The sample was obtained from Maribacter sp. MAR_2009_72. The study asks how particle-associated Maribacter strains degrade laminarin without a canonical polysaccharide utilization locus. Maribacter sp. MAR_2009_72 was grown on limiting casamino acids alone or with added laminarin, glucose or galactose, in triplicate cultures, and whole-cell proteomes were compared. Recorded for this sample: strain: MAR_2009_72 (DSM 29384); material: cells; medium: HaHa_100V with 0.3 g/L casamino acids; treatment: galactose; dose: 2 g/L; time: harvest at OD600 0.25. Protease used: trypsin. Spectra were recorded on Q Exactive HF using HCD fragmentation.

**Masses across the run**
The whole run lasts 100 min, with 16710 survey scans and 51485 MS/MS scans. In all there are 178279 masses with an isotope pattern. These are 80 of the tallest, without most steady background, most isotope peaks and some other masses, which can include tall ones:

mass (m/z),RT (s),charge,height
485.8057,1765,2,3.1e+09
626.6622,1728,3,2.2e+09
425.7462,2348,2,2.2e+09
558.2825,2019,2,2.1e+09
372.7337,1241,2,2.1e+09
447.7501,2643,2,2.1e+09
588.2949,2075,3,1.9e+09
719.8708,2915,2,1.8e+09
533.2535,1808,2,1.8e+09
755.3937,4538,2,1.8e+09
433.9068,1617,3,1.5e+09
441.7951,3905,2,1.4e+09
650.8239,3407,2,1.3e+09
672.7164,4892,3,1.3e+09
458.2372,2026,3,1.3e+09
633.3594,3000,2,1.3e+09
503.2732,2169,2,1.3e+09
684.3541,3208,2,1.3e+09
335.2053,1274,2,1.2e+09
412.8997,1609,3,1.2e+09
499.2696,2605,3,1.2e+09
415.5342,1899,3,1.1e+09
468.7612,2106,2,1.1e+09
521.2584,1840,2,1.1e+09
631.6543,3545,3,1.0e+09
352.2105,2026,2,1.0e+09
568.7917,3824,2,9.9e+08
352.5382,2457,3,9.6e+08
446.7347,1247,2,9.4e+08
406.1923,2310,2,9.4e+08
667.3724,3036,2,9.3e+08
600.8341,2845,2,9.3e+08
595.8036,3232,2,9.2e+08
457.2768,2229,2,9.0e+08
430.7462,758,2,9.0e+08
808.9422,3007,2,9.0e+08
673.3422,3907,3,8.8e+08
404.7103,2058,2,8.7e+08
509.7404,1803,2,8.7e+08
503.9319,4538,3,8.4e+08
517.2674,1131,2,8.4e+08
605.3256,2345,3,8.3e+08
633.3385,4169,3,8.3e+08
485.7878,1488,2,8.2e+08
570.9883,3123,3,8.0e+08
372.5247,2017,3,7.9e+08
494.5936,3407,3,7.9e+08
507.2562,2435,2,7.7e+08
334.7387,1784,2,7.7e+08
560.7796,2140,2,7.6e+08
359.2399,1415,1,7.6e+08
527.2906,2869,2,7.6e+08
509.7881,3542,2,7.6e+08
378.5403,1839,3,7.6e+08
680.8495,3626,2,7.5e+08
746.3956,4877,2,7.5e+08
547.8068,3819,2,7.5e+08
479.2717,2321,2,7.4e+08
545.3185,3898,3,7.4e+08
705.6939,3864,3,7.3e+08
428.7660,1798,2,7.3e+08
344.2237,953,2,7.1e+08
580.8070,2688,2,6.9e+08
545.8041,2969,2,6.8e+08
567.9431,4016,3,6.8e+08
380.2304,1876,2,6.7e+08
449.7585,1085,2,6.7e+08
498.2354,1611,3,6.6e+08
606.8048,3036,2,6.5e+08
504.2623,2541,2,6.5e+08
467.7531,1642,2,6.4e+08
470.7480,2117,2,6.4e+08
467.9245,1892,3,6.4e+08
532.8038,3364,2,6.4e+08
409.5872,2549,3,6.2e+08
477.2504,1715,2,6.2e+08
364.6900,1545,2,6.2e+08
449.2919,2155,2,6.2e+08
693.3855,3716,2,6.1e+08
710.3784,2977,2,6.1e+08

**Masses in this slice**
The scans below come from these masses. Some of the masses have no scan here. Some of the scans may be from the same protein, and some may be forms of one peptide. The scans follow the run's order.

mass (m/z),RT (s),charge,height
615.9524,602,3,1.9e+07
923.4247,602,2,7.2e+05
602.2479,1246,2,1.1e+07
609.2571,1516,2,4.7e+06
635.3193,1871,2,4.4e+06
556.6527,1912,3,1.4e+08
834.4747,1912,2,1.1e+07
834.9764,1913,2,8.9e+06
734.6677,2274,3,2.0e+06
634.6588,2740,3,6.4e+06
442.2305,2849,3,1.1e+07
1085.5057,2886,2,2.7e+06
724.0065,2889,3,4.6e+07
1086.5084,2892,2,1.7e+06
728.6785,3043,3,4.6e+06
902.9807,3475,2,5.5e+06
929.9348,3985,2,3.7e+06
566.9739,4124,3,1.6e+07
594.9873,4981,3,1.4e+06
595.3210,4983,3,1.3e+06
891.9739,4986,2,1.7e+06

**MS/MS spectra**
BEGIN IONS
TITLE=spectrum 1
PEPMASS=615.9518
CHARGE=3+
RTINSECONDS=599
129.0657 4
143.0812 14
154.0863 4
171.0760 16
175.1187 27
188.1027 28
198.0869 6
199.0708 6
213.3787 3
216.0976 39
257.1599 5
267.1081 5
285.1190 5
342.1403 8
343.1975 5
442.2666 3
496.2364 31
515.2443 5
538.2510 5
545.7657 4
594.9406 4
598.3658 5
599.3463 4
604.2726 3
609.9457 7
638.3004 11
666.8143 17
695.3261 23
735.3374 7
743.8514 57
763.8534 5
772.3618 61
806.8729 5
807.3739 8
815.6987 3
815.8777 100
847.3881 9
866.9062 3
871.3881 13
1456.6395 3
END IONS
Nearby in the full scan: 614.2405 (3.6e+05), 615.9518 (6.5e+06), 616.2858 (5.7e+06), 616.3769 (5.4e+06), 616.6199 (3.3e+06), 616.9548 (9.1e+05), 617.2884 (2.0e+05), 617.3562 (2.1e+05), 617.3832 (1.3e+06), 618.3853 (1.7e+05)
Peptide: NTSGPGGGQSRPSNTTGDR
Conf.: very high
Could also be: -
Identified fragments: {"175.12": "y1", "188.10": "a2", "198.09": "b2-H2O", "199.07": "b2-NH3", "216.10": "b2", "285.12": "b3-H2O", "342.14": "b4-H2O", "515.24": "y16+++", "545.77": "y10++", "609.95": "precursor-H2O+++", "638.30": "y12++", "666.81": "y13++", "695.33": "y14++", "735.34": "y15-NH3++", "743.85": "y15++", "763.85": "y16-NH3++", "772.36": "y16++", "806.87": "y17-H2O++", "807.37": "y17-H2O++ iso1", "815.88": "y17++", "847.39": "y8"}

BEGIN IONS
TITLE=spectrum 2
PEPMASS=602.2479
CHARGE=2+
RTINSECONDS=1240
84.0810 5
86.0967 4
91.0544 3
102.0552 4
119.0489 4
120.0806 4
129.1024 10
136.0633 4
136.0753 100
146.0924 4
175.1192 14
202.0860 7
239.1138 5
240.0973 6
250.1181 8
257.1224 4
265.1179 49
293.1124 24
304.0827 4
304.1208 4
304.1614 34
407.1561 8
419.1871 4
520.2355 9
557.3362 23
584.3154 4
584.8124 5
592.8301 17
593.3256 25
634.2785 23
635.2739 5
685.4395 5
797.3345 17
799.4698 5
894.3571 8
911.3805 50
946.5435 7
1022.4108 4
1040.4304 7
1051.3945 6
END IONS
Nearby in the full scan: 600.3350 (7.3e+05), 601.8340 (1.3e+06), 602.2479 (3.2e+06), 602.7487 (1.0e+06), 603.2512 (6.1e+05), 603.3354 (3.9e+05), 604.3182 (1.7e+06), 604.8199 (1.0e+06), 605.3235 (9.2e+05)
Peptide: YENYNTDER
Conf.: very high
Could also be: -
Identified fragments: {"102.06": "E immonium", "136.08": "Y immonium", "175.12": "y1", "265.12": "a2", "293.11": "b2", "304.16": "y2", "407.16": "b3", "419.19": "y3", "520.24": "y4", "634.28": "y5", "797.33": "y6", "894.36": "y7-NH3", "911.38": "y7", "1022.41": "y8-H2O", "1040.43": "y8"}

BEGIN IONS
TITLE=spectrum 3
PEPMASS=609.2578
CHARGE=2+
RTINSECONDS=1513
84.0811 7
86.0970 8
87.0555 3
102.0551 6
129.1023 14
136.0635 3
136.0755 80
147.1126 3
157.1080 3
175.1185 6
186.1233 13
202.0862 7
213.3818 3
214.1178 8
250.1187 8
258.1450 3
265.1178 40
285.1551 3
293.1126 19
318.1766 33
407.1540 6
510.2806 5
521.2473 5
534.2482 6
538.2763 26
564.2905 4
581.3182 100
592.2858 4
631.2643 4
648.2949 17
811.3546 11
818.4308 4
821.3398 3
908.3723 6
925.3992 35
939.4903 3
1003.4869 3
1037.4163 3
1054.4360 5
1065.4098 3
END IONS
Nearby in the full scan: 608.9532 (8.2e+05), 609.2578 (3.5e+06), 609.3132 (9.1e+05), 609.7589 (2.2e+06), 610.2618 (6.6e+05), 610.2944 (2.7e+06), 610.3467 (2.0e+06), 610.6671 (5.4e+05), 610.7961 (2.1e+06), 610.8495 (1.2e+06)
Against scan 2, the neutral mass is about 14.02 Da heavier. Recurring here: that scan's b2, b3 and y1. Shifted by that mass: scan 2's y2 to 318.18, y4 to 534.25, y5 to 648.29, y6 to 811.35, y7 to 925.40.
Peptide: YENYNTDE[+14.0157]R
Conf.: high
Could also be: -
Identified fragments: {"87.06": "N immonium", "102.06": "E immonium", "136.08": "Y immonium", "157.11": "y1-H2O", "175.12": "y1", "265.12": "a2", "293.11": "b2", "318.18": "y2", "407.15": "b3", "534.25": "y4", "631.26": "y5-NH3", "648.29": "y5", "811.35": "y6", "908.37": "y7-NH3", "925.40": "y7", "1037.42": "y8-NH3", "1054.44": "y8"}

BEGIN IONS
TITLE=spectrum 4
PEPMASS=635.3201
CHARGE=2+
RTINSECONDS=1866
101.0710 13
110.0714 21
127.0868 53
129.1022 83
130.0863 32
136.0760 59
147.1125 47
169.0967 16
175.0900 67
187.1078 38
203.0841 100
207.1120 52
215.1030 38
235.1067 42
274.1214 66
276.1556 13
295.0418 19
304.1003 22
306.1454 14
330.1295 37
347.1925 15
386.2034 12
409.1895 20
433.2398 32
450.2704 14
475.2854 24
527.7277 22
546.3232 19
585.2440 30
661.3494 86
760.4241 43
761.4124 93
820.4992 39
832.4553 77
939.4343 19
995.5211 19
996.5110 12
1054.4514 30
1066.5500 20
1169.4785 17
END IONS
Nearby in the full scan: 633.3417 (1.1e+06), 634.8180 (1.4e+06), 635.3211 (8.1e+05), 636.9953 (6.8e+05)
Peptide: AMAYAGSAITNAK isolated at M+1
Conf.: very high
Could also be: -
Identified fragments: {"129.10": "y1-H2O", "130.09": "y1-NH3", "136.08": "Y immonium", "147.11": "y1", "175.09": "a2", "203.08": "b2", "207.11": "AY-CO internal", "235.11": "AY internal", "274.12": "b3", "306.15": "AYA internal", "433.24": "y4", "546.32": "y5", "761.41": "y8", "832.46": "y9", "995.52": "y10", "1066.55": "y11"}

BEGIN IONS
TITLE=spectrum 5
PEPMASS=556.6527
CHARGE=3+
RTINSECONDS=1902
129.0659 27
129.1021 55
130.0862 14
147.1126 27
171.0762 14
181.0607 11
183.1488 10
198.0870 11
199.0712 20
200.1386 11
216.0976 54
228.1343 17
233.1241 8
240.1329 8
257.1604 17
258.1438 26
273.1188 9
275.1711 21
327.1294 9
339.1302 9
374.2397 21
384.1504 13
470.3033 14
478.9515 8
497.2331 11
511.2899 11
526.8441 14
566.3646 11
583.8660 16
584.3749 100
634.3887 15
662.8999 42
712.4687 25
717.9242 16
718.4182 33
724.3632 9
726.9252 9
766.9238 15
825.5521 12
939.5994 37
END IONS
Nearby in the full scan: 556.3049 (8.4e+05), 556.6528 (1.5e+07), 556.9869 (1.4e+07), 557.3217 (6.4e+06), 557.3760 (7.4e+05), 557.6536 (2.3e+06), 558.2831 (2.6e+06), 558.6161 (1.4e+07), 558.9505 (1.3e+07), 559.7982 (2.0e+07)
Peptide: TNQGTNINLKPIVQK
Conf.: very high
Could also be: -
Identified fragments: {"129.10": "y1-H2O", "130.09": "y1-NH3", "147.11": "y1", "198.09": "b2-H2O", "199.07": "b2-NH3", "200.14": "NI-CO internal", "216.10": "b2", "228.13": "NI internal", "257.16": "y2-H2O", "258.14": "y2-NH3", "273.12": "GTN internal", "275.17": "y2", "327.13": "b3-NH3", "374.24": "y3", "384.15": "b4-NH3", "470.30": "y8++", "526.84": "y9++", "583.87": "y10++", "584.37": "y5", "634.39": "y11++", "662.90": "y12++", "712.47": "y6", "717.92": "y13-H2O++", "718.42": "y13-NH3++", "726.93": "y13++", "825.55": "y7", "939.60": "y8"}

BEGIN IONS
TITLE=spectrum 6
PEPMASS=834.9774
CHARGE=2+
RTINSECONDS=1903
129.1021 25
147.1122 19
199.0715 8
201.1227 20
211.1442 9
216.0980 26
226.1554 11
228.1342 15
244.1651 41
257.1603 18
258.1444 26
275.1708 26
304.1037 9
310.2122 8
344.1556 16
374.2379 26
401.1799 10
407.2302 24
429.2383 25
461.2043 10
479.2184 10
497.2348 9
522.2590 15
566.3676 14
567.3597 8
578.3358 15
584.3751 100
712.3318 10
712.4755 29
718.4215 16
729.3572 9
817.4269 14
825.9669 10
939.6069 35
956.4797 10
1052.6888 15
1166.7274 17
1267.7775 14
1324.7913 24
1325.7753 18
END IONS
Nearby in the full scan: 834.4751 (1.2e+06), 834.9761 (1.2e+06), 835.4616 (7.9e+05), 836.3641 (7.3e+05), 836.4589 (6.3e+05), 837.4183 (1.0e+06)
Peptide: TNQGTNINLKPIVQK isolated at M+1
Conf.: very high
Could also be: -
Identified fragments: {"129.10": "y1-H2O", "147.11": "y1", "199.07": "b2-NH3", "211.14": "PI internal", "216.10": "b2", "226.16": "KP internal", "228.13": "NI internal", "257.16": "y2-H2O", "258.14": "y2-NH3", "275.17": "y2", "310.21": "PIV internal", "344.16": "b3", "374.24": "y3", "401.18": "b4", "567.36": "y5-NH3", "584.38": "y5", "712.33": "b7-NH3", "712.48": "y6", "718.42": "y13-NH3++", "729.36": "b7", "825.97": "precursor-NH3++", "939.61": "y8", "956.48": "b9", "1052.69": "y9", "1166.73": "y10", "1267.78": "y11", "1324.79": "y12"}

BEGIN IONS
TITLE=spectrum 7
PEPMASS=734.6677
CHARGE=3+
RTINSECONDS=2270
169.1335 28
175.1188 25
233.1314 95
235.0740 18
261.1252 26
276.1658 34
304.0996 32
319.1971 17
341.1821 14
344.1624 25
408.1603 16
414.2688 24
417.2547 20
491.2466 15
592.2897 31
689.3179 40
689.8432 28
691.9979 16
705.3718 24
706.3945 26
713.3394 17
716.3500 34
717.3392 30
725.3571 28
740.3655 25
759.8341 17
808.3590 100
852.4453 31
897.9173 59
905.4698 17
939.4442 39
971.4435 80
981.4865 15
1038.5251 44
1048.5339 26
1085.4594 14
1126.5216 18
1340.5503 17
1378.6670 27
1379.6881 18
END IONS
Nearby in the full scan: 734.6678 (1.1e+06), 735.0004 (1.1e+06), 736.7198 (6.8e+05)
Peptide: M[+15.9949]IM[+15.9949]GEETPDKGEFITGDTAK
Conf.: very high
Could also be: -
Identified fragments: {"233.13": "a2", "261.13": "b2", "319.20": "y3", "341.18": "PDK internal", "344.16": "b3-CH4SO", "408.16": "b3", "491.25": "y5", "592.29": "y6", "689.84": "y13++", "705.37": "y7", "740.37": "y14++", "852.45": "y8", "897.92": "y17++", "939.44": "y18-CH4SO++", "971.44": "y18++", "981.49": "y9", "1378.67": "y13"}

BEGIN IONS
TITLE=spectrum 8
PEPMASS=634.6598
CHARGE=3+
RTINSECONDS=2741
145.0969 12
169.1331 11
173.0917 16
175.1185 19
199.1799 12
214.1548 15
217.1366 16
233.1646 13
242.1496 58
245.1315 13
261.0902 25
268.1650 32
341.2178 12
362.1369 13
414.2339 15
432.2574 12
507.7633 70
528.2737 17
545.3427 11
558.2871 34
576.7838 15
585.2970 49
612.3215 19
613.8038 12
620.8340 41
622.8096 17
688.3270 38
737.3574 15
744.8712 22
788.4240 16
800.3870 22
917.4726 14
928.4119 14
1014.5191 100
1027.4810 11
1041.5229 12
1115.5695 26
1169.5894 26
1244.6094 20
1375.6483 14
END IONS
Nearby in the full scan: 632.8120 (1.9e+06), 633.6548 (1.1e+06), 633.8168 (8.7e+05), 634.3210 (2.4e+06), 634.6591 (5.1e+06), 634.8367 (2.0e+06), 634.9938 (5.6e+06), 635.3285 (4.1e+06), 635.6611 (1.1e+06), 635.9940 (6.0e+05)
Peptide: ATLQIMETPENEIKER
Conf.: very high
Could also be: -
Identified fragments: {"145.10": "a2", "173.09": "b2", "175.12": "y1", "214.15": "LQ-CO internal", "217.14": "IM-CO internal", "242.15": "LQ internal", "245.13": "IM internal", "261.09": "ME internal", "268.17": "b3-H2O", "362.14": "MET internal", "414.23": "b4", "432.26": "y3", "507.76": "y8++", "545.34": "y4", "558.29": "y9++", "613.80": "y10-H2O++", "622.81": "y10++", "688.33": "y11++", "744.87": "y12++", "788.42": "y6", "800.39": "y13-NH3++", "917.47": "y7", "1014.52": "y8", "1115.57": "y9", "1244.61": "y10", "1375.65": "y11"}

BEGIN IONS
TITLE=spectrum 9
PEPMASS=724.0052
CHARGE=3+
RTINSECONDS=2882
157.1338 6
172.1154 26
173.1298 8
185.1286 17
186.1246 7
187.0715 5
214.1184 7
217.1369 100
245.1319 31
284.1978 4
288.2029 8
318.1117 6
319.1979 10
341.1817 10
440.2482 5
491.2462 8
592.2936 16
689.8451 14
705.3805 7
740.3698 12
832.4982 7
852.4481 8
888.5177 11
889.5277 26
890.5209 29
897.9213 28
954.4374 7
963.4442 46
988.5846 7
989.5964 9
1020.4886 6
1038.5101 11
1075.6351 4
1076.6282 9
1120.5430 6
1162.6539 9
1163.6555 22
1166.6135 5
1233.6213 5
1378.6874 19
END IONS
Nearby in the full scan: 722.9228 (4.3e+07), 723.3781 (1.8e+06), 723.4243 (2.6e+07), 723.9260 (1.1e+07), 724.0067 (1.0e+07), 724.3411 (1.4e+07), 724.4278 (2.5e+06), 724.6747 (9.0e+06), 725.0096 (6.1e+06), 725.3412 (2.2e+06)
Relative to scan 7, this peptide measures about 31.99 Da lighter. The peaks in common include that scan's y5, y6, y7, y8, y13, y13++, y14++ and y17++.
Peptide: MIMGEETPDKGEFITGDTAK
Conf.: very high
Could also be: -
Identified fragments: {"186.12": "KG internal", "187.07": "GE internal", "217.14": "a2", "245.13": "b2", "318.11": "MGE internal", "319.20": "y3", "341.18": "PDK internal", "491.25": "y5", "592.29": "y6", "689.85": "y13++", "705.38": "y7", "740.37": "y14++", "852.45": "y8", "897.92": "y17++", "954.44": "y18-H2O++", "963.44": "y18++", "1038.51": "y10", "1166.61": "y11", "1378.69": "y13"}

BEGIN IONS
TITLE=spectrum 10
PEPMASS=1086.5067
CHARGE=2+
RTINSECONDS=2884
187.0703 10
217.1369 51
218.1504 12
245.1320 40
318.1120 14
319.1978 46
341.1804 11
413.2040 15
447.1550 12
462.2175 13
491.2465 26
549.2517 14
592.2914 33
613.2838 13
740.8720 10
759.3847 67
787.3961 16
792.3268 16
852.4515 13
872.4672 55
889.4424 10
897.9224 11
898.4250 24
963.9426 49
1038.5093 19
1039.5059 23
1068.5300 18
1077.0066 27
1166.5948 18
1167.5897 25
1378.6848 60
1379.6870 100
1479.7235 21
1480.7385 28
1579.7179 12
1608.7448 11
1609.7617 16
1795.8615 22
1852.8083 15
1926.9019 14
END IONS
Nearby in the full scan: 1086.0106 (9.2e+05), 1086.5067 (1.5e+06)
Peptide: MIMGEETPDKGEFITGDTAK isolated at M+2
Conf.: very high
Could also be: -
Identified fragments: {"217.14": "a2", "218.15": "y2", "245.13": "b2", "318.11": "MGE internal", "319.20": "y3", "341.18": "PDK internal", "447.16": "MGEE internal", "491.25": "y5", "592.29": "y6", "792.33": "b7", "852.45": "y8", "897.92": "y17++", "898.43": "y17++ iso1", "1038.51": "y10", "1039.51": "y10 iso1", "1166.59": "y11", "1167.59": "y11 iso1", "1378.68": "y13", "1379.69": "y13 iso1", "1479.72": "y14", "1480.74": "y14 iso1"}

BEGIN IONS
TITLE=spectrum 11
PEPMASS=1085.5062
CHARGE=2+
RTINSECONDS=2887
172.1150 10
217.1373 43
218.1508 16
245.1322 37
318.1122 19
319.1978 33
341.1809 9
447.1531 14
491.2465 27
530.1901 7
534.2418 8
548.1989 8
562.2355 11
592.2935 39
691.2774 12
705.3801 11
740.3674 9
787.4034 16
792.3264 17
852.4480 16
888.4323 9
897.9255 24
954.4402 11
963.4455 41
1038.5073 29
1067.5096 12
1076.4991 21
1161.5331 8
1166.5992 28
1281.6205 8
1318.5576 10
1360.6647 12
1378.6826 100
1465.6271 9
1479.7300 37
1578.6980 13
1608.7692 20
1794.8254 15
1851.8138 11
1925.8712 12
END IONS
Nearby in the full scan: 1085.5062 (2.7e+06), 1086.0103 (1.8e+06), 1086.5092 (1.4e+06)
Same neutral mass as scan 9, at another charge and at about the same time. The peaks in common include scan 9's y7, y8, y10, y11, y13, y14++, y17++ and y18++.
Peptide: MIMGEETPDKGEFITGDTAK
Conf.: very high
Could also be: -
Identified fragments: {"217.14": "a2", "218.15": "y2", "245.13": "b2", "318.11": "MGE internal", "319.20": "y3", "341.18": "PDK internal", "447.15": "MGEE internal", "491.25": "y5", "534.24": "a5", "562.24": "b5", "592.29": "y6", "691.28": "b6", "705.38": "y7", "740.37": "y14++", "792.33": "b7", "852.45": "y8", "897.93": "y17++", "954.44": "y18-H2O++", "963.45": "y18++", "1038.51": "y10", "1076.50": "precursor-H2O++", "1166.60": "y11", "1281.62": "y12", "1318.56": "b12", "1360.66": "y13-H2O", "1378.68": "y13", "1465.63": "b13", "1479.73": "y14", "1578.70": "b14", "1608.77": "y15", "1794.83": "y17", "1851.81": "b17", "1925.87": "y18"}

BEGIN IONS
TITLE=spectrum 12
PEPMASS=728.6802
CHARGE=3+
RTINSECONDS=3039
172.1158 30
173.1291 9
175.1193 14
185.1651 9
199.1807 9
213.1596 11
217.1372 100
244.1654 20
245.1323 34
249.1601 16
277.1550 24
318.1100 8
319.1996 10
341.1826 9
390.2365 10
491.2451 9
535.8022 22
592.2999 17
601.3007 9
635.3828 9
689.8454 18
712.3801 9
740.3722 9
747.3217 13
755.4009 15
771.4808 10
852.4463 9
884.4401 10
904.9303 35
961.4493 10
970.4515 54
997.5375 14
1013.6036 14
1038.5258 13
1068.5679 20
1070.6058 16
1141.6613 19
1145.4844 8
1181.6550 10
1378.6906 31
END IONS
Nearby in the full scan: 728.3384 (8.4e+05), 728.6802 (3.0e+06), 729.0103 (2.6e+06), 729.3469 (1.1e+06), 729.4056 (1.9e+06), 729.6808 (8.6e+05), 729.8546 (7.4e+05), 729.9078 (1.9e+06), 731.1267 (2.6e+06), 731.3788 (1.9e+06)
Peptide: MIMGEE[+14.0157]TPDKGEFITGDTAK
Conf.: very low
Could also be: MIMGE[+14.0157]ETPDKGEFITGDTAK - very low
Identified fragments, assuming the first: {"217.14": "a2", "245.13": "b2", "318.11": "MGE internal", "319.20": "y3", "341.18": "PDK internal", "491.25": "y5", "592.30": "y6", "689.85": "y13++", "740.37": "y14++", "852.45": "y8", "904.93": "y17++", "961.45": "y18-H2O++", "970.45": "y18++", "1038.53": "y10", "1378.69": "y13"}

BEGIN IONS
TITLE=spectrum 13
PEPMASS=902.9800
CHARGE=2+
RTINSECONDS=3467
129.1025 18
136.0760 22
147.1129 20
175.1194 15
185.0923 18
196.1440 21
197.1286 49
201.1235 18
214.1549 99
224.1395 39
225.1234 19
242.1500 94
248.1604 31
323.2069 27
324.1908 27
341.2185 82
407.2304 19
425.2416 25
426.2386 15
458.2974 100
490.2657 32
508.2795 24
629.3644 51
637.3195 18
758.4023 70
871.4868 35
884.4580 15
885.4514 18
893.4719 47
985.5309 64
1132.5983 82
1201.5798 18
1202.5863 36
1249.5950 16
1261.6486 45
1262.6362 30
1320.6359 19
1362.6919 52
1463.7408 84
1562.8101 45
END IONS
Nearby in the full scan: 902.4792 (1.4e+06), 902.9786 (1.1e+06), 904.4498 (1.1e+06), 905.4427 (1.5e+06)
Peptide: QLVTTEFNIEGNPITK isolated at M+1
Conf.: very high
Could also be: -
Identified fragments: {"129.10": "y1-H2O", "147.11": "y1", "201.12": "VT internal", "214.15": "a2", "224.14": "b2-H2O", "225.12": "b2-NH3", "242.15": "b2", "248.16": "y2", "323.21": "b3-H2O", "324.19": "b3-NH3", "341.22": "b3", "425.24": "b4-NH3", "458.30": "y4", "629.36": "y6", "758.40": "y7", "871.49": "y8", "893.47": "precursor-H2O++", "985.53": "y9", "1132.60": "y10", "1261.65": "y11", "1362.69": "y12", "1463.74": "y13", "1562.81": "y14"}

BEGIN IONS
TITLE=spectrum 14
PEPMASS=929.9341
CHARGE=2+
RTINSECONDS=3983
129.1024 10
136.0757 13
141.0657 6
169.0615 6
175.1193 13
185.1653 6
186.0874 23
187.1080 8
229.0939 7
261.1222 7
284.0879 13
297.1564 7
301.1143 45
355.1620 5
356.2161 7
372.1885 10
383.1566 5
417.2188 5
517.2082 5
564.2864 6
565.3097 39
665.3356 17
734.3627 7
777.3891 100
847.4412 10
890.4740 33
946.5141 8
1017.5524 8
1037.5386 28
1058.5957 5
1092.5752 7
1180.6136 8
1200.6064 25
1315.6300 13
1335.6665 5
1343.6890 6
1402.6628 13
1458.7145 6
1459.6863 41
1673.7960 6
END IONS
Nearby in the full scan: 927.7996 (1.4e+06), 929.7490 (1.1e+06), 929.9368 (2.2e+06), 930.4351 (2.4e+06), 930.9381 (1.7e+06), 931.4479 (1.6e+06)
Peptide: GQDVGSDYFLPDGSFVR
Conf.: very high
Could also be: -
Identified fragments: {"136.08": "Y immonium", "169.06": "b2-NH3", "175.12": "y1", "186.09": "b2", "284.09": "b3-NH3", "301.11": "b3", "383.16": "b4-NH3", "565.31": "y5", "777.39": "y7", "890.47": "y8", "1037.54": "y9", "1200.61": "y10", "1315.63": "y11", "1402.66": "y12", "1459.69": "y13", "1673.80": "y15"}

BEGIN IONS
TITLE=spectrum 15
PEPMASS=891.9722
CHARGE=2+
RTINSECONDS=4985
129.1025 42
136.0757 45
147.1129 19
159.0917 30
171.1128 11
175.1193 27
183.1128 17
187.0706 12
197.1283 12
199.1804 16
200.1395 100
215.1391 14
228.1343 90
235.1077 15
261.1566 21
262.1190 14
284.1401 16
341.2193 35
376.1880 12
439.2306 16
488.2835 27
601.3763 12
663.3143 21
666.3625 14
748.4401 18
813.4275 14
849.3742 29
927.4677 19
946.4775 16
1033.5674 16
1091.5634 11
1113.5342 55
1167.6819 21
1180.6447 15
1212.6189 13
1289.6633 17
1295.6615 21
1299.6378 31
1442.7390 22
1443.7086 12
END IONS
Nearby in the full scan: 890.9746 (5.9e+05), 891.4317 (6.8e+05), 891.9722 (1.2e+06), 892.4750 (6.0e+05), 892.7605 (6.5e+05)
Peptide: NIIFDFGDIFINLNK
Conf.: very high
Could also be: -
Identified fragments: {"129.10": "y1-H2O", "147.11": "y1", "200.14": "a2", "228.13": "b2", "261.16": "y2", "341.22": "b3", "376.19": "IFD internal", "488.28": "b4", "601.38": "y5", "748.44": "y6", "1033.57": "y9", "1180.64": "y10", "1295.66": "b11", "1442.74": "y12"}

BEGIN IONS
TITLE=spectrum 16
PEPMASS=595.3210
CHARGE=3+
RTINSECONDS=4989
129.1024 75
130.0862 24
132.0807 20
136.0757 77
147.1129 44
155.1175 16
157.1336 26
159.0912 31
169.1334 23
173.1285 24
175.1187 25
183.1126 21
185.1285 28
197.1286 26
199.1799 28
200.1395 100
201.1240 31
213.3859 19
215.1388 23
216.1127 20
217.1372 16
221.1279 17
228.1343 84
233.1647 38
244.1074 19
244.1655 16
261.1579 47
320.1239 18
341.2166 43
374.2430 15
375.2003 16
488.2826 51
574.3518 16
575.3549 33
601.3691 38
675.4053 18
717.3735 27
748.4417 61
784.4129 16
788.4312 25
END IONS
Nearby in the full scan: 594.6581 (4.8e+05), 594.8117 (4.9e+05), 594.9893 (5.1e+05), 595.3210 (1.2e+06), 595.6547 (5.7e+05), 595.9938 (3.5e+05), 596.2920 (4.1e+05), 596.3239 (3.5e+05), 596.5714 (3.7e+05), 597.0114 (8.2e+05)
Peptide: NIIFDFGDIFINLNK isolated at M+1
Conf.: very high
Could also be: -
Identified fragments: {"129.10": "y1-H2O", "130.09": "y1-NH3", "147.11": "y1", "200.14": "a2", "228.13": "b2", "261.16": "y2", "320.12": "DFG internal", "341.22": "b3", "374.24": "y3", "375.20": "FIN internal", "488.28": "b4", "601.37": "y5", "748.44": "y6"}

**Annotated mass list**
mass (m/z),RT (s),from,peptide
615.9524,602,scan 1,NTSGPGGGQSRPSNTTGDR
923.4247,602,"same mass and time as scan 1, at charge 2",NTSGPGGGQSRPSNTTGDR
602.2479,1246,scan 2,YENYNTDER
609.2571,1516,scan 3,YENYNTDE[+14.0157]R
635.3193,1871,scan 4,AMAYAGSAITNAK isolated at M+1
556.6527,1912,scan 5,TNQGTNINLKPIVQK
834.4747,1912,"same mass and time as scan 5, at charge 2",TNQGTNINLKPIVQK
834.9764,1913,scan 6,TNQGTNINLKPIVQK isolated at M+1
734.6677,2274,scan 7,M[+15.9949]IM[+15.9949]GEETPDKGEFITGDTAK
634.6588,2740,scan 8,ATLQIMETPENEIKER
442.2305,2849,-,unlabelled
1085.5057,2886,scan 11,MIMGEETPDKGEFITGDTAK
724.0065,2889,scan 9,MIMGEETPDKGEFITGDTAK
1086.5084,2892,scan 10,MIMGEETPDKGEFITGDTAK isolated at M+2
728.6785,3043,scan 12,MIMGEE[+14.0157]TPDKGEFITGDTAK (only a guess)
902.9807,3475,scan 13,QLVTTEFNIEGNPITK isolated at M+1
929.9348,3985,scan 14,GQDVGSDYFLPDGSFVR
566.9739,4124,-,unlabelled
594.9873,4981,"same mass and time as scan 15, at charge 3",NIIFDFGDIFINLNK
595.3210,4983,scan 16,NIIFDFGDIFINLNK isolated at M+1
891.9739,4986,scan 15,NIIFDFGDIFINLNK